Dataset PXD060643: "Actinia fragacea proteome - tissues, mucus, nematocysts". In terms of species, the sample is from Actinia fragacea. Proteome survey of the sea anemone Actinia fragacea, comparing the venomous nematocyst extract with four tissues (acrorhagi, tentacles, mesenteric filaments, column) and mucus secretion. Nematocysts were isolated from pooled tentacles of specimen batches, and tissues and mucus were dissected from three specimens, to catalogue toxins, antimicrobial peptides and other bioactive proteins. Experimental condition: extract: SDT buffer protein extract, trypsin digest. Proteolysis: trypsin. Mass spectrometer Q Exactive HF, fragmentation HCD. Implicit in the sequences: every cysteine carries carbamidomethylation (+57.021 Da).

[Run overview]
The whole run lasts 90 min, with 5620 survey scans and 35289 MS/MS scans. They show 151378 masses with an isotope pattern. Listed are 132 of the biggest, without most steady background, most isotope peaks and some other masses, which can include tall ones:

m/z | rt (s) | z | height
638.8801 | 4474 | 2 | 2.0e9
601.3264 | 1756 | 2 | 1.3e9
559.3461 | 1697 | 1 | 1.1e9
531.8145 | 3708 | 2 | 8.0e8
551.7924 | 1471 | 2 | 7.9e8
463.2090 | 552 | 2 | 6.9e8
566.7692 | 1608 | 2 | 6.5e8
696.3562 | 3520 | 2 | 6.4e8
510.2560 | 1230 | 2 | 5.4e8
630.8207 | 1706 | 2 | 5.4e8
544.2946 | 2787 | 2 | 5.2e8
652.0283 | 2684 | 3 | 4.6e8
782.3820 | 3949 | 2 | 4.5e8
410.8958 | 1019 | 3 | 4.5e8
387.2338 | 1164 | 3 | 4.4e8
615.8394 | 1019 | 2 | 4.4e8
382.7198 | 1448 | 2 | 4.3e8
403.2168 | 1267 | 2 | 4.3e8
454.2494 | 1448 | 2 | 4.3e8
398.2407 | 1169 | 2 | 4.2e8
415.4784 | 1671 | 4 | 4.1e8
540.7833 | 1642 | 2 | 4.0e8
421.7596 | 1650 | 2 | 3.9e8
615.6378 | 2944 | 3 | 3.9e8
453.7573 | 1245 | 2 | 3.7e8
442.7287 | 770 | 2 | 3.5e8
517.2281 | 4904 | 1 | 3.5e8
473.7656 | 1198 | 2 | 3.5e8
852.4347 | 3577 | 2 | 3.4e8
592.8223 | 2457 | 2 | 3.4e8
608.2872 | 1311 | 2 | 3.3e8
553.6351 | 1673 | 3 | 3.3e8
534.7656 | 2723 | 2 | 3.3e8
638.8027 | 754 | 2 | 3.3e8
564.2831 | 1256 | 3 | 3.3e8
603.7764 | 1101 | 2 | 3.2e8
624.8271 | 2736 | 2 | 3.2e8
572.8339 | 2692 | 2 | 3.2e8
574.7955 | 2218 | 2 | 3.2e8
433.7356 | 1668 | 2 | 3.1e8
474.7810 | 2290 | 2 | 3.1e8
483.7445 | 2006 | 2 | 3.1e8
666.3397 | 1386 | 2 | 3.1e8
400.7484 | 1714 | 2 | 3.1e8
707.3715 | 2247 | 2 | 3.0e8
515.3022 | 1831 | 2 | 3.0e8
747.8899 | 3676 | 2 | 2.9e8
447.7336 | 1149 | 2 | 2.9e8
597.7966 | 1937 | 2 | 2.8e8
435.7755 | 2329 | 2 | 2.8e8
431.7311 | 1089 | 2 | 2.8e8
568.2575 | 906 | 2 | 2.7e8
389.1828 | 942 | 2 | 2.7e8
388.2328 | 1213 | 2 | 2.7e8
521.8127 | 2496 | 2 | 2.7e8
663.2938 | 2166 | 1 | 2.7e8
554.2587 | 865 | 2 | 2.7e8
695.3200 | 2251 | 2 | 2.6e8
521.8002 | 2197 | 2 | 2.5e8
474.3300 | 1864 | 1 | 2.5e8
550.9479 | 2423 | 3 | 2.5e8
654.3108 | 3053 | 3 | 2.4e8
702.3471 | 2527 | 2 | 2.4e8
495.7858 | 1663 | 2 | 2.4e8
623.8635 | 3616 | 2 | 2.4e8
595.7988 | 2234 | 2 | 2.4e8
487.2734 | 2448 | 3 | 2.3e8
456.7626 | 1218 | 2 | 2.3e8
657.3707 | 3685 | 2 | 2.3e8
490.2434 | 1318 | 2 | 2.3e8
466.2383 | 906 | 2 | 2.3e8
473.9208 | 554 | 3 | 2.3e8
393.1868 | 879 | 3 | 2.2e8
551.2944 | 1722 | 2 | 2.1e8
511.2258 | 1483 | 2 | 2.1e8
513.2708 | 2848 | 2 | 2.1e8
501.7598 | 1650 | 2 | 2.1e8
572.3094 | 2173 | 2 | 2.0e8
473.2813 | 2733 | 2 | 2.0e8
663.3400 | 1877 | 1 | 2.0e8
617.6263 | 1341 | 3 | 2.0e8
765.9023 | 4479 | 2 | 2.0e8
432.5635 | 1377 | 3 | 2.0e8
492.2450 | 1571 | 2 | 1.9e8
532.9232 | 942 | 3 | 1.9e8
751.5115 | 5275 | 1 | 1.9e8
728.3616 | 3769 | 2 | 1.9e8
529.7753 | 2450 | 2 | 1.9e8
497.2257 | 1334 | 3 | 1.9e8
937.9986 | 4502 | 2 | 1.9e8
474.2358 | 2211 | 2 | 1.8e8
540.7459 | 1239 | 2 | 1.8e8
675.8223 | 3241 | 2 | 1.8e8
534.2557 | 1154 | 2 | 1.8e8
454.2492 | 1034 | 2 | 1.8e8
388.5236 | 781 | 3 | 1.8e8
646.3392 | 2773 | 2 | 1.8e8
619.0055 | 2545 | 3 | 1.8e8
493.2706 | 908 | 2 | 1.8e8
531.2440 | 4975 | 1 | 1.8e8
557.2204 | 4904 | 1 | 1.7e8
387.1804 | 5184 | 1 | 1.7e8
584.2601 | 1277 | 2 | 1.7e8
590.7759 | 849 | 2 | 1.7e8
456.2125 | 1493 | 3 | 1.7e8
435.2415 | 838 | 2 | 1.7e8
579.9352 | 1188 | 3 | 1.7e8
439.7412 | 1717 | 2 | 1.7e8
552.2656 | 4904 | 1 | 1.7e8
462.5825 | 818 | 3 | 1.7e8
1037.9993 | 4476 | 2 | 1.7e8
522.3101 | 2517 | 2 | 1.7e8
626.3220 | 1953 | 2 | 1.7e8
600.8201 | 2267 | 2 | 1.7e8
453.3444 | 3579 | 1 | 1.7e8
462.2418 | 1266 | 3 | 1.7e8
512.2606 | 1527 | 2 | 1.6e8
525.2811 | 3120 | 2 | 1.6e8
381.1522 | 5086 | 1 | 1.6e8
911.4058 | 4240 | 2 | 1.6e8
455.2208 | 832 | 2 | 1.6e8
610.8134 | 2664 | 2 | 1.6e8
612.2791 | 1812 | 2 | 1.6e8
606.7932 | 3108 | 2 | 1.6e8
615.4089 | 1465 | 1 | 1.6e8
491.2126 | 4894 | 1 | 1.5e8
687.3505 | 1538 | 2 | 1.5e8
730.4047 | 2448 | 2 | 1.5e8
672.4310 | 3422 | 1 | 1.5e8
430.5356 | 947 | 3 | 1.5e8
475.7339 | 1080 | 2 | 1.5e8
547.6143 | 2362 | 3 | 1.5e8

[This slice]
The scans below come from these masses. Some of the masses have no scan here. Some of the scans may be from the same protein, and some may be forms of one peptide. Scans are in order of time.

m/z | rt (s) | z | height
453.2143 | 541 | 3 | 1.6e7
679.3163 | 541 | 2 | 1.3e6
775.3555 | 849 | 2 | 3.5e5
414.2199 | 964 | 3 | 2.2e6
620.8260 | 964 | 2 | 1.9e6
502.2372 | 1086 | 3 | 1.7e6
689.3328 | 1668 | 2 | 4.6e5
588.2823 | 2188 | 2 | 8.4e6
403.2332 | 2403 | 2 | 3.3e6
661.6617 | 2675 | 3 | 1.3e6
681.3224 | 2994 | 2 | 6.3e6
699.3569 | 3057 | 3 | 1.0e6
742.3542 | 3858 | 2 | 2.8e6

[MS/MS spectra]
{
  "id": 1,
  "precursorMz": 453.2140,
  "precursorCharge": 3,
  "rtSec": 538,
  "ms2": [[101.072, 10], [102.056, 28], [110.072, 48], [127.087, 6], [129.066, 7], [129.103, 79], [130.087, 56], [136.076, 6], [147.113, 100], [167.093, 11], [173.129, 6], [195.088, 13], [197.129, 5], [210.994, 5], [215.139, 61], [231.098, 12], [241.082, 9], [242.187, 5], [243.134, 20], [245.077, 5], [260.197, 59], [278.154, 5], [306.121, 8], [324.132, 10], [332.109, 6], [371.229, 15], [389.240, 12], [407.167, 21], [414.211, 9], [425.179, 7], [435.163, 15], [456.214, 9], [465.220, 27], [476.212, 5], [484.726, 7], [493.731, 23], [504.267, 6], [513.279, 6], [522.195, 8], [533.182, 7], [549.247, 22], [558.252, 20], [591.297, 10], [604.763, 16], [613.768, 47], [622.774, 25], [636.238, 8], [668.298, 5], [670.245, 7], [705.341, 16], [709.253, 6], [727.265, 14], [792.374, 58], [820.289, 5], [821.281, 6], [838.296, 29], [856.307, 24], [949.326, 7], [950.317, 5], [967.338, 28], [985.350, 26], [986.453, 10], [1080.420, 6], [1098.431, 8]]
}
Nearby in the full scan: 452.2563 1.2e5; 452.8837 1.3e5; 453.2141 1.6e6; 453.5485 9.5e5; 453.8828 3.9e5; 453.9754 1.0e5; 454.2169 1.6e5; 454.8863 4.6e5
Interpreted peaks:
mz,ion
147.113,y1
260.197,y2
389.240,y3
504.267,y4
591.297,y5
705.341,y6
792.374,y7
465.220,y8^2
986.453,y9
493.731,y9^2
558.252,y10^2
622.774,y11^2
243.134,b2
1098.431,b10
129.103,y1-H2O
130.087,y1-NH3
242.187,y2-H2O
371.229,y3-H2O
456.214,y8-H2O^2
484.726,y9-H2O^2
549.247,y10-H2O^2
613.768,y11-H2O^2
1080.420,b10-H2O
215.139,a2
167.093,internal GH-CO
195.088,internal GH
245.077,internal DE
306.121,internal EGH-H2O
324.132,internal EGH
332.109,internal SDE
102.056,immonium E
110.072,immonium H
Ranked matches:
  IEEGHSNSDEIK	99%
From: Spectrin alpha chain, non-erythrocytic 1-like (LOC116308157, A0A6P8J9G7, Actinia tenebrosa)

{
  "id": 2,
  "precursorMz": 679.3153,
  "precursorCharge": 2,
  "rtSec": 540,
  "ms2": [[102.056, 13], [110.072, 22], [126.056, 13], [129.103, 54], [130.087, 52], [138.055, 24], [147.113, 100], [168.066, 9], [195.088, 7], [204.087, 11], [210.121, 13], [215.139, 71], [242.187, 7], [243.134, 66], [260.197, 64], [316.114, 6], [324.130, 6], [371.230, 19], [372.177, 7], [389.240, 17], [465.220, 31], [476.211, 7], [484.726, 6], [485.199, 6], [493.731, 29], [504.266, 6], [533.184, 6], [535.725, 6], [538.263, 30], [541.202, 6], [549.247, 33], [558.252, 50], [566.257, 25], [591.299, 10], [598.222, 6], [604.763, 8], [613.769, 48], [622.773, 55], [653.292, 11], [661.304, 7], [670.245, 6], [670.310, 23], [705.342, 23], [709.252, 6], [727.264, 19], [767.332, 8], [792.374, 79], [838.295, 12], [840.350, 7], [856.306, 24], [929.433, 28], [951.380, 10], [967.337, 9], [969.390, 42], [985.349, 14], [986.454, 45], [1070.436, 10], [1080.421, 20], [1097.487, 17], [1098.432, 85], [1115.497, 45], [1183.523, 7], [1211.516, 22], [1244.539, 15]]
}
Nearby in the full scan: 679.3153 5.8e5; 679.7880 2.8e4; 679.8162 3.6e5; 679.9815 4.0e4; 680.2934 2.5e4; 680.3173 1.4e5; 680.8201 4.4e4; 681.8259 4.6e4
The same neutral mass as scan 1, at another charge and at about the same time. Recurring here: that scan's y5, y6, y7, y8^2, y9, y9^2, y10^2 and y11^2.
Interpreted peaks:
mz,ion
147.113,y1
260.197,y2
389.240,y3
504.266,y4
591.299,y5
705.342,y6
792.374,y7
929.433,y8
465.220,y8^2
986.454,y9
493.731,y9^2
1115.497,y10
558.252,y10^2
1244.539,y11
622.773,y11^2
243.134,b2
372.177,b3
566.257,b5
653.292,b6
767.332,b7
969.390,b9
485.199,b9^2
1098.432,b10
1211.516,b11
129.103,y1-H2O
130.087,y1-NH3
242.187,y2-H2O
371.230,y3-H2O
484.726,y9-H2O^2
1097.487,y10-H2O
549.247,y10-H2O^2
613.769,y11-H2O^2
951.380,b9-H2O
1080.421,b10-H2O
541.202,b10-NH3^2
215.139,a2
538.263,a5
1070.436,a10
1183.523,a11
670.310,p-H2O^2
195.088,internal GH
316.114,internal EEG
324.130,internal EGH
102.056,immonium E
110.072,immonium H
Ranked matches:
  IEEGHSNSDEIK	99%
From: Spectrin alpha chain, non-erythrocytic 1-like (LOC116308157, A0A6P8J9G7, Actinia tenebrosa)

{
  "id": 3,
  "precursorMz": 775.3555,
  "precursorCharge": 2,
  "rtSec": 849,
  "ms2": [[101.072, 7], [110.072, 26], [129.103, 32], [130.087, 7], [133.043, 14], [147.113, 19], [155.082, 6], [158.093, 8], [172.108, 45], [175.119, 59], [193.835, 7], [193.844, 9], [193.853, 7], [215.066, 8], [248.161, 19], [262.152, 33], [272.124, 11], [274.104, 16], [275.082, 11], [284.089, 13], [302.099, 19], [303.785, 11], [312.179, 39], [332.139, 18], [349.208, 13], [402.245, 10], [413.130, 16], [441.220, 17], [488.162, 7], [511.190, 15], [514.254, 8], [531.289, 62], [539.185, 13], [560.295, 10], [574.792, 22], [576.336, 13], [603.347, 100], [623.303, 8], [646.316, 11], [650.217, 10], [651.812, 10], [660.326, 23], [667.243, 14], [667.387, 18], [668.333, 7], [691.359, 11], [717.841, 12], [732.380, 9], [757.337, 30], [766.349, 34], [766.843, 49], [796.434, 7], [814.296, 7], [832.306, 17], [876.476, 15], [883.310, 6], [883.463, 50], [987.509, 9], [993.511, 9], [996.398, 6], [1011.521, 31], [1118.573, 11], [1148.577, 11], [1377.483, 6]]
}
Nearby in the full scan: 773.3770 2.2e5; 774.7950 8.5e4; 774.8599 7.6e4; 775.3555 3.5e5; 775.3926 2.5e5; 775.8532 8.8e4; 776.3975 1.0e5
Interpreted peaks:
mz,ion
175.119,y1
312.179,y2
441.220,y3
667.387,y5
796.434,y6
883.463,y7
1011.521,y8
1148.577,y9
574.792,y9^2
660.326,y11^2
717.841,y12^2
539.185,b5
667.243,b6
883.310,b8
996.398,b9
158.093,y1-NH3
993.511,y8-H2O
623.303,y10-NH3^2
651.812,y11-NH3^2
650.217,b6-NH3
511.190,a5
766.349,p-H2O^2
766.843,p-NH3^2
101.072,immonium Q
110.072,immonium H
Ranked matches:
  DDGNHQSELIEHR	99%
From: Spectrin alpha chain, non-erythrocytic 1-like (LOC116308157, A0A6P8J9G7, Actinia tenebrosa)

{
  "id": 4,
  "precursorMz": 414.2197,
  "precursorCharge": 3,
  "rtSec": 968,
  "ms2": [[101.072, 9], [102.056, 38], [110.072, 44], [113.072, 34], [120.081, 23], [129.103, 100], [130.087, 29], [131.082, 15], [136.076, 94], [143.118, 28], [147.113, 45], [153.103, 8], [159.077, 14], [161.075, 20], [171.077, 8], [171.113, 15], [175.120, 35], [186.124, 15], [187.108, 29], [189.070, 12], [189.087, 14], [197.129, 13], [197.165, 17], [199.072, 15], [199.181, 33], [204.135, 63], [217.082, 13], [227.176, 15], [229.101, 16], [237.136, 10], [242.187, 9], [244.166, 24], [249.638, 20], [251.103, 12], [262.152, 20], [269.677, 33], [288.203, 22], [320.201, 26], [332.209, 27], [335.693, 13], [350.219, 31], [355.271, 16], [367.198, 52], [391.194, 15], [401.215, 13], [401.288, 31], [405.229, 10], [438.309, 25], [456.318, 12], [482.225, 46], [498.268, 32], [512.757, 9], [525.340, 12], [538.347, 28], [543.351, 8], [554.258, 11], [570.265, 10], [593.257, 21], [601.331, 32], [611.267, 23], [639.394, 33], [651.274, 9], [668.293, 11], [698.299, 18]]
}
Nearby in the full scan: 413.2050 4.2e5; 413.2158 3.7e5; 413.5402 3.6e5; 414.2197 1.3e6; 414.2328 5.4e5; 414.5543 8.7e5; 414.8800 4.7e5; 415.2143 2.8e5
Interpreted peaks:
mz,ion
147.113,y1
204.135,y2
367.198,y3
482.225,y4
611.267,y5
698.299,y6
242.187,b2
355.271,b3
456.318,b4
543.351,b5
129.103,y1-H2O
130.087,y1-NH3
186.124,y2-H2O
187.108,y2-NH3
593.257,y5-H2O
438.309,b4-H2O
525.340,b5-H2O
102.056,immonium E
136.076,immonium Y
Ranked matches:
  KLLTSSEDYGK	99%
From: Spectrin alpha chain, non-erythrocytic 1-like (LOC116308157, A0A6P8J9G7, Actinia tenebrosa)

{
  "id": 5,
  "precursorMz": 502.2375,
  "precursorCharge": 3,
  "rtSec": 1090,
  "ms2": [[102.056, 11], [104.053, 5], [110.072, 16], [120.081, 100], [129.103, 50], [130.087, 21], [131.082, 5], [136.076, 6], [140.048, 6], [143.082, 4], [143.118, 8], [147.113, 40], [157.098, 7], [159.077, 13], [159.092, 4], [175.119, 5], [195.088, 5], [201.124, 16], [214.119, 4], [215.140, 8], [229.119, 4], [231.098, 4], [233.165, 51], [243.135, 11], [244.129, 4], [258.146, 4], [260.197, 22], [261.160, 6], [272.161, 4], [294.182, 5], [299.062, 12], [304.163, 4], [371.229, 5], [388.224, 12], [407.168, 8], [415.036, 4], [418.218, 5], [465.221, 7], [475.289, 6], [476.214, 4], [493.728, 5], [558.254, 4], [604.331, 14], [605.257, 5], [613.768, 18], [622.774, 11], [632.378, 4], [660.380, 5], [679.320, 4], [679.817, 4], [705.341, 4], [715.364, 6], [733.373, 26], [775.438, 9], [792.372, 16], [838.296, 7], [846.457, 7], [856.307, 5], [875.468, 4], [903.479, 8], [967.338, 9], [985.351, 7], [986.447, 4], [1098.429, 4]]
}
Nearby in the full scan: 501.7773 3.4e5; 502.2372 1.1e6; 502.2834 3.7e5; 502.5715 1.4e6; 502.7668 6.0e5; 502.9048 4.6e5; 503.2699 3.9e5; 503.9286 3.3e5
Relative to scan 1, this peptide measures about 147.07 Da heavier. Recurring here: scan 1's y2, y6, y7, y8^2, y9, y9^2, y10^2 and y11^2.
Interpreted peaks:
mz,ion
147.113,y1
260.197,y2
705.341,y6
792.372,y7
465.221,y8^2
986.447,y9
493.728,y9^2
558.254,y10^2
622.774,y11^2
679.320,y12^2
261.160,b2
129.103,y1-H2O
130.087,y1-NH3
371.229,y3-H2O
613.768,y11-H2O^2
233.165,a2
195.088,internal GH
215.140,internal IE-CO
243.135,internal IE
102.056,immonium E
110.072,immonium H
120.081,immonium F
679.817,y12^2 isotope
Ranked matches:
  FIEEGHSNSDEIK	99%
From: Spectrin alpha chain, non-erythrocytic 1-like (LOC116308157, A0A6P8J9G7, Actinia tenebrosa)

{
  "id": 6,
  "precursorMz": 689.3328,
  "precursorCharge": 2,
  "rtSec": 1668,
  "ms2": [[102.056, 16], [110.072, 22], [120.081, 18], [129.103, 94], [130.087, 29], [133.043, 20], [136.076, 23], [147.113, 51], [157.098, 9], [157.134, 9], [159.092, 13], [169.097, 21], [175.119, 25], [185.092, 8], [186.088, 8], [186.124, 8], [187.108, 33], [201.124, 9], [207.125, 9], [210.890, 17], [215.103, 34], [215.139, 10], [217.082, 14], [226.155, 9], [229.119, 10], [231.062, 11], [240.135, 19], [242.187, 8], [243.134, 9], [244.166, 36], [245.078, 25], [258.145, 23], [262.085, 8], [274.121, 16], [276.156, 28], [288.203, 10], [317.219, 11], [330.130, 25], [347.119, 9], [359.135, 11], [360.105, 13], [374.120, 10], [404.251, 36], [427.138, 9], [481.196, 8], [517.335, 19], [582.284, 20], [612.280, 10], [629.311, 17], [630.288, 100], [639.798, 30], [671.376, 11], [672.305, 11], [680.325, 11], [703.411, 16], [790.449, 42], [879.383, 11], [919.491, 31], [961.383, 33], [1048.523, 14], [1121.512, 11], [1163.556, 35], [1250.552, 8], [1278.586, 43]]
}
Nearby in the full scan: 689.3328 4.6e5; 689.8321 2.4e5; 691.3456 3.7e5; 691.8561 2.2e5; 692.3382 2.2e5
Interpreted peaks:
mz,ion
147.113,y1
276.156,y2
404.251,y3
517.335,y4
703.411,y5
790.449,y6
919.491,y7
1048.523,y8
1163.556,y9
582.284,y9^2
1278.586,y10
639.798,y10^2
215.103,b2
330.130,b3
129.103,y1-H2O
130.087,y1-NH3
258.145,y2-H2O
187.108,a2
680.325,p-H2O^2
217.082,internal ES
231.062,internal DD
242.187,internal IK
245.078,internal DE
274.121,internal SW
360.105,internal DDE
374.120,internal DEE
102.056,immonium E
159.092,immonium W
Ranked matches:
  VDDEESWIKEK	99%
From: Spectrin alpha chain, non-erythrocytic 1-like (LOC116308157, A0A6P8J9G7, Actinia tenebrosa)

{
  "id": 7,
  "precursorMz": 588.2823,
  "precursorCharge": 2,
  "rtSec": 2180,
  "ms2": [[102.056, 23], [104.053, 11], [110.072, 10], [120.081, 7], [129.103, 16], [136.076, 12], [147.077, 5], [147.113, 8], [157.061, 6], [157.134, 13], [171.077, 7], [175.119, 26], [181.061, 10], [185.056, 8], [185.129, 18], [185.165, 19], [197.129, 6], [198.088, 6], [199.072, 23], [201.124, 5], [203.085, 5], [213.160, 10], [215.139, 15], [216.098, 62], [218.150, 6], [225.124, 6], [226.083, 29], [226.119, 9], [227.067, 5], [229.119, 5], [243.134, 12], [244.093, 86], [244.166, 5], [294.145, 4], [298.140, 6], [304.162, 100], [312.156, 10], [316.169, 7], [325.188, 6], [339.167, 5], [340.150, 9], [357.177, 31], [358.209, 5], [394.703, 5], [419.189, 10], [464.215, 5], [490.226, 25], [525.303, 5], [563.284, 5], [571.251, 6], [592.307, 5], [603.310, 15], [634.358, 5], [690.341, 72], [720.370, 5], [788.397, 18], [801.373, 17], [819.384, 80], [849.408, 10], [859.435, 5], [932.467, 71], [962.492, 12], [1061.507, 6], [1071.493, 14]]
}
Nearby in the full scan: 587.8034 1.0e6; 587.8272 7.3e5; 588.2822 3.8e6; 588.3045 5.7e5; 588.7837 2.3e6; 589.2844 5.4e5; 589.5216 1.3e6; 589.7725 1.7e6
Interpreted peaks:
mz,ion
175.119,y1
304.162,y2
419.189,y3
490.226,y4
603.310,y5
690.341,y6
819.384,y7
932.467,y8
1061.507,y9
244.093,b2
357.177,b3
801.373,y7-H2O
226.083,b2-H2O
227.067,b2-NH3
339.167,b3-H2O
340.150,b3-NH3
216.098,a2
157.134,internal LA-CO
185.129,internal LA
201.124,internal SL
215.139,internal EL-CO
225.124,internal EL-H2O
243.134,internal EL
102.056,immonium E
Ranked matches:
  NELESLADER	99%
From: Spectrin alpha chain, non-erythrocytic 1-like (LOC116308157, A0A6P8J9G7, Actinia tenebrosa)

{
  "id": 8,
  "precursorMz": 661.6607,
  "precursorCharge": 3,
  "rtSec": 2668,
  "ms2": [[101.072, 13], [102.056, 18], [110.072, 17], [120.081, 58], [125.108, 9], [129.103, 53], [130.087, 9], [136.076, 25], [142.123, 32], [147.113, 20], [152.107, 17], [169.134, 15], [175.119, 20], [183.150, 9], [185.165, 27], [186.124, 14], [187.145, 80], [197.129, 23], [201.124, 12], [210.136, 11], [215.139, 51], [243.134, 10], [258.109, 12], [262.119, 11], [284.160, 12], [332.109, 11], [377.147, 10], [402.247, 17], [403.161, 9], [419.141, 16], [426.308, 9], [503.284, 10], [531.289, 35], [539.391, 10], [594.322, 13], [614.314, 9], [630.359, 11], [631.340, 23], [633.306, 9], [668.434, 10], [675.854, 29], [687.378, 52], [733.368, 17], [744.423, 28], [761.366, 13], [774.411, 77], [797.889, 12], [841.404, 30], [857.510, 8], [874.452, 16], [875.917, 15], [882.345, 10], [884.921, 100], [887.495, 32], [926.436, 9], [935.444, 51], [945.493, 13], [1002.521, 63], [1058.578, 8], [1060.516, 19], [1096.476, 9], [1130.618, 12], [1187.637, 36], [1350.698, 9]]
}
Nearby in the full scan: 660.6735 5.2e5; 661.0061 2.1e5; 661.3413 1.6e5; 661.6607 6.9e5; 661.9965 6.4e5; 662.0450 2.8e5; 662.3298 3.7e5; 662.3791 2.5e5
Interpreted peaks:
mz,ion
175.119,y1
402.247,y3
531.289,y4
630.359,y5
687.378,y6
774.411,y7
887.495,y8
1002.521,y9
1130.618,y10
1187.637,y11
594.322,y11^2
1350.698,y12
675.854,y12^2
733.368,y13^2
797.889,y14^2
841.404,y15^2
884.921,y16^2
935.444,y17^2
215.139,b2
1096.476,b10
875.917,y16-H2O^2
926.436,y17-H2O^2
197.129,b2-H2O
284.160,b3-H2O
187.145,a2
186.124,internal GK
201.124,internal LS
332.109,internal SED
419.141,internal SSED
102.056,immonium E
136.076,immonium Y
Ranked matches:
  LTSSEDYGKDLSGVENLR	99%
From: Spectrin alpha chain, non-erythrocytic 1-like (LOC116308157, A0A6P8J9G7, Actinia tenebrosa)

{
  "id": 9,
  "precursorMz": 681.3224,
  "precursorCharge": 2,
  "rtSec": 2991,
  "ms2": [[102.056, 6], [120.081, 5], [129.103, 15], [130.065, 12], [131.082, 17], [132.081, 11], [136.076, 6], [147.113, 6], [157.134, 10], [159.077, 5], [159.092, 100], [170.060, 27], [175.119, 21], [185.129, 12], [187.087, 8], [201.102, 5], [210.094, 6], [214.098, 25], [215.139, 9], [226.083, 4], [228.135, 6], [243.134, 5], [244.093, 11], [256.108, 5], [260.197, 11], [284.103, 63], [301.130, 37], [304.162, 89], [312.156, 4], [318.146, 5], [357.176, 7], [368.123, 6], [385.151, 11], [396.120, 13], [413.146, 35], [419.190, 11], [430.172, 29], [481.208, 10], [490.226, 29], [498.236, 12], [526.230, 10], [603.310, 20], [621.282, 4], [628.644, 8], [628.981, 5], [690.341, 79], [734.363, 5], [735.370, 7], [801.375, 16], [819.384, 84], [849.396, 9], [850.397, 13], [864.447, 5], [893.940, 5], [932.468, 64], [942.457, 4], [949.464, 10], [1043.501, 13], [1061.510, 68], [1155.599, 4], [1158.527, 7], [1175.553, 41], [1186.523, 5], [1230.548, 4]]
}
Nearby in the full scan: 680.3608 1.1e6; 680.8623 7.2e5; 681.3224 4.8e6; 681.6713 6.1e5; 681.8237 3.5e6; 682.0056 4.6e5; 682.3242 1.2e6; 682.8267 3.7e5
Against scan 7, this peptide measures about 186.08 Da heavier. The peaks in common include scan 7's y2, y3, y4, y5, y6, y7, y8 and y9. Shifted by that mass: that scan's b2 to 430.172 (b3 here).
Interpreted peaks:
mz,ion
175.119,y1
304.162,y2
419.190,y3
490.226,y4
603.310,y5
690.341,y6
819.384,y7
932.468,y8
1061.510,y9
1175.553,y10
301.130,b2
430.172,b3
801.375,y7-H2O
1043.501,y9-H2O
1158.527,y10-NH3
284.103,b2-NH3
413.146,b3-NH3
526.230,b4-NH3
157.134,internal LA-CO
185.129,internal LA
215.139,internal EL-CO
226.083,internal NE-H2O
243.134,internal EL
244.093,internal NE
357.176,internal NEL
102.056,immonium E
159.092,immonium W
Ranked matches:
  WNELESLADER	99%
From: Spectrin alpha chain, non-erythrocytic 1-like (LOC116308157, A0A6P8J9G7, Actinia tenebrosa)

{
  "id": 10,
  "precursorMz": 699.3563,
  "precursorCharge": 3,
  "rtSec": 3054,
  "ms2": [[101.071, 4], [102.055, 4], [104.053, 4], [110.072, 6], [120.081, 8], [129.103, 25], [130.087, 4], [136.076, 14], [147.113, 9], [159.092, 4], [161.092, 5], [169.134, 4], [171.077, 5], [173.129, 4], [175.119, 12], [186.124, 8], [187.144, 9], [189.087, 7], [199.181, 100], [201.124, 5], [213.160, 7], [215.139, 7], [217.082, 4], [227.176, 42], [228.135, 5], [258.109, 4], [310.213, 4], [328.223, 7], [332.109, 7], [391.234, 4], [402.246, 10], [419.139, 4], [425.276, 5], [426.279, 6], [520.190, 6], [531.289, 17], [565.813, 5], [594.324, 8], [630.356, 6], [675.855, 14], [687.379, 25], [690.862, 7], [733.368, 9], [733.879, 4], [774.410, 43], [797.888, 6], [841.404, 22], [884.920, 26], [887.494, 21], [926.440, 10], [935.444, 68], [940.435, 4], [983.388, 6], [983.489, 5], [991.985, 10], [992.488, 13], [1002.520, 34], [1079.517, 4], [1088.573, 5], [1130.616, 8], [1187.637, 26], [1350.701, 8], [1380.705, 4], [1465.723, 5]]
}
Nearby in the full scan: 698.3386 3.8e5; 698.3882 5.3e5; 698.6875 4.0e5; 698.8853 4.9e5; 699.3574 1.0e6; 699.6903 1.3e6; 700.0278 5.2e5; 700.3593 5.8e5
Against scan 8, this peptide measures about 113.09 Da heavier. The peaks in common include that scan's y11^2, y12, y12^2, y13^2, y14^2, y15^2, y16^2 and y17^2. Shifted by that mass: that scan's b2 to 328.223 (b3 here).
Interpreted peaks:
mz,ion
175.119,y1
402.246,y3
531.289,y4
630.356,y5
687.379,y6
774.410,y7
887.494,y8
1002.520,y9
1130.616,y10
565.813,y10^2
1187.637,y11
594.324,y11^2
1350.701,y12
675.855,y12^2
1465.723,y13
733.368,y13^2
797.888,y14^2
841.404,y15^2
884.920,y16^2
935.444,y17^2
991.985,y18^2
227.176,b2
328.223,b3
926.440,y17-H2O^2
310.213,b3-H2O
199.181,a2
161.092,internal TS-CO
171.077,internal TS-H2O
173.129,internal LS-CO
186.124,internal GK
187.144,internal LT-CO
189.087,internal TS
201.124,internal LS
215.139,internal LT
217.082,internal SE
228.135,internal NL
332.109,internal SED
419.139,internal SSED
102.055,immonium E
136.076,immonium Y
992.488,y18^2 isotope
Ranked matches:
  LLTSSEDYGKDLSGVENLR	99%
From: Spectrin alpha chain, non-erythrocytic 1-like (LOC116308157, A0A6P8J9G7, Actinia tenebrosa)

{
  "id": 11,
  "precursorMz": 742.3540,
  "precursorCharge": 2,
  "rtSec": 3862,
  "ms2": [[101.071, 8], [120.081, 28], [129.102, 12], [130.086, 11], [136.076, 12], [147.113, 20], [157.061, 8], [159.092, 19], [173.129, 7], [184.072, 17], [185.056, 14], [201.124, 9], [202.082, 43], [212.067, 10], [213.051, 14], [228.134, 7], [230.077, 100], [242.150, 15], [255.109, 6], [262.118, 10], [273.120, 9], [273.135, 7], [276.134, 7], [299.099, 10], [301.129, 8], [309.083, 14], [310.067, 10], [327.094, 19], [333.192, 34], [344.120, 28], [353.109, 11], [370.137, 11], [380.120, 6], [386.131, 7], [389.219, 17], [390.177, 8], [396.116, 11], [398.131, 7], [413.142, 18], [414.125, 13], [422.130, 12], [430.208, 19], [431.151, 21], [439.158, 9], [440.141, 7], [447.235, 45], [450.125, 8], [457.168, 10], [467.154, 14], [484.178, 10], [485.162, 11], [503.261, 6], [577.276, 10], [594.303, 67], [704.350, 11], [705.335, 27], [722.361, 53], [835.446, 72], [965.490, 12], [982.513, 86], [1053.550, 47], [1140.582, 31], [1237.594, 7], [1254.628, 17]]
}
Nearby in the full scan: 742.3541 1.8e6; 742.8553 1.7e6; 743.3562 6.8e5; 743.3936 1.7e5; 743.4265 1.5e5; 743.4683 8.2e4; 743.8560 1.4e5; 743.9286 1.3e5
Interpreted peaks:
mz,ion
147.113,y1
333.192,y2
447.235,y3
594.303,y4
722.361,y5
835.446,y6
982.513,y7
1053.550,y8
1140.582,y9
1254.628,y10
230.077,b2
344.120,b3
431.151,b4
129.102,y1-H2O
130.086,y1-NH3
430.208,y3-NH3
577.276,y4-NH3
705.335,y5-NH3
965.490,y7-NH3
1237.594,y10-NH3
212.067,b2-H2O
213.051,b2-NH3
327.094,b3-NH3
413.142,b4-H2O
414.125,b4-NH3
484.178,b5-H2O
485.162,b5-NH3
202.082,a2
242.150,internal LQ
255.109,internal NSA-H2O
262.118,internal FN
273.120,internal NSA
273.135,internal NW-CO
276.134,internal QF
301.129,internal NW
389.219,internal FLQ
390.177,internal QFN
503.261,internal LQFN
101.071,immonium Q
120.081,immonium F
159.092,immonium W
Ranked matches:
  NDNSAFLQFNWK	99%
From: Spectrin alpha chain, non-erythrocytic 1-like (LOC116308157, A0A6P8J9G7, Actinia tenebrosa)

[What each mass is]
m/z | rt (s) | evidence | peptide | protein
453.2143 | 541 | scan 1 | IEEGHSNSDEIK | Spectrin alpha chain, non-erythrocytic 1-like (A0A6P8J9G7)
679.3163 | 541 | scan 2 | IEEGHSNSDEIK | Spectrin alpha chain, non-erythrocytic 1-like (A0A6P8J9G7)
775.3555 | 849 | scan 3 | DDGNHQSELIEHR | Spectrin alpha chain, non-erythrocytic 1-like (A0A6P8J9G7)
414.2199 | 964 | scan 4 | KLLTSSEDYGK | Spectrin alpha chain, non-erythrocytic 1-like (A0A6P8J9G7)
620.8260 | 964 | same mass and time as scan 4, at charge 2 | KLLTSSEDYGK | Spectrin alpha chain, non-erythrocytic 1-like (A0A6P8J9G7)
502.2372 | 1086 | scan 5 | FIEEGHSNSDEIK | Spectrin alpha chain, non-erythrocytic 1-like (A0A6P8J9G7)
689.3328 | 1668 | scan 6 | VDDEESWIKEK | Spectrin alpha chain, non-erythrocytic 1-like (A0A6P8J9G7)
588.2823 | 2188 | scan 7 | NELESLADER | Spectrin alpha chain, non-erythrocytic 1-like (A0A6P8J9G7)
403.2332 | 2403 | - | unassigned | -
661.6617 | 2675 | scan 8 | LTSSEDYGKDLSGVENLR | Spectrin alpha chain, non-erythrocytic 1-like (A0A6P8J9G7)
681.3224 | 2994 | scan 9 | WNELESLADER | Spectrin alpha chain, non-erythrocytic 1-like (A0A6P8J9G7)
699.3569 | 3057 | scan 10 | LLTSSEDYGKDLSGVENLR | Spectrin alpha chain, non-erythrocytic 1-like (A0A6P8J9G7)
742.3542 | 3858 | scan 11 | NDNSAFLQFNWK | Spectrin alpha chain, non-erythrocytic 1-like (A0A6P8J9G7)

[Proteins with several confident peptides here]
- Scans 1, 2, 3, 4, 5, 6, 7, 8, 9, 10 and 11: 10 peptides of Spectrin alpha chain, non-erythrocytic 1-like (LOC116308157, A0A6P8J9G7, Actinia tenebrosa). These scans cover residues 1719-1749, 1776-1788, 1798-1808, 1884-1896 and 1919-1930 of its 2414 residues.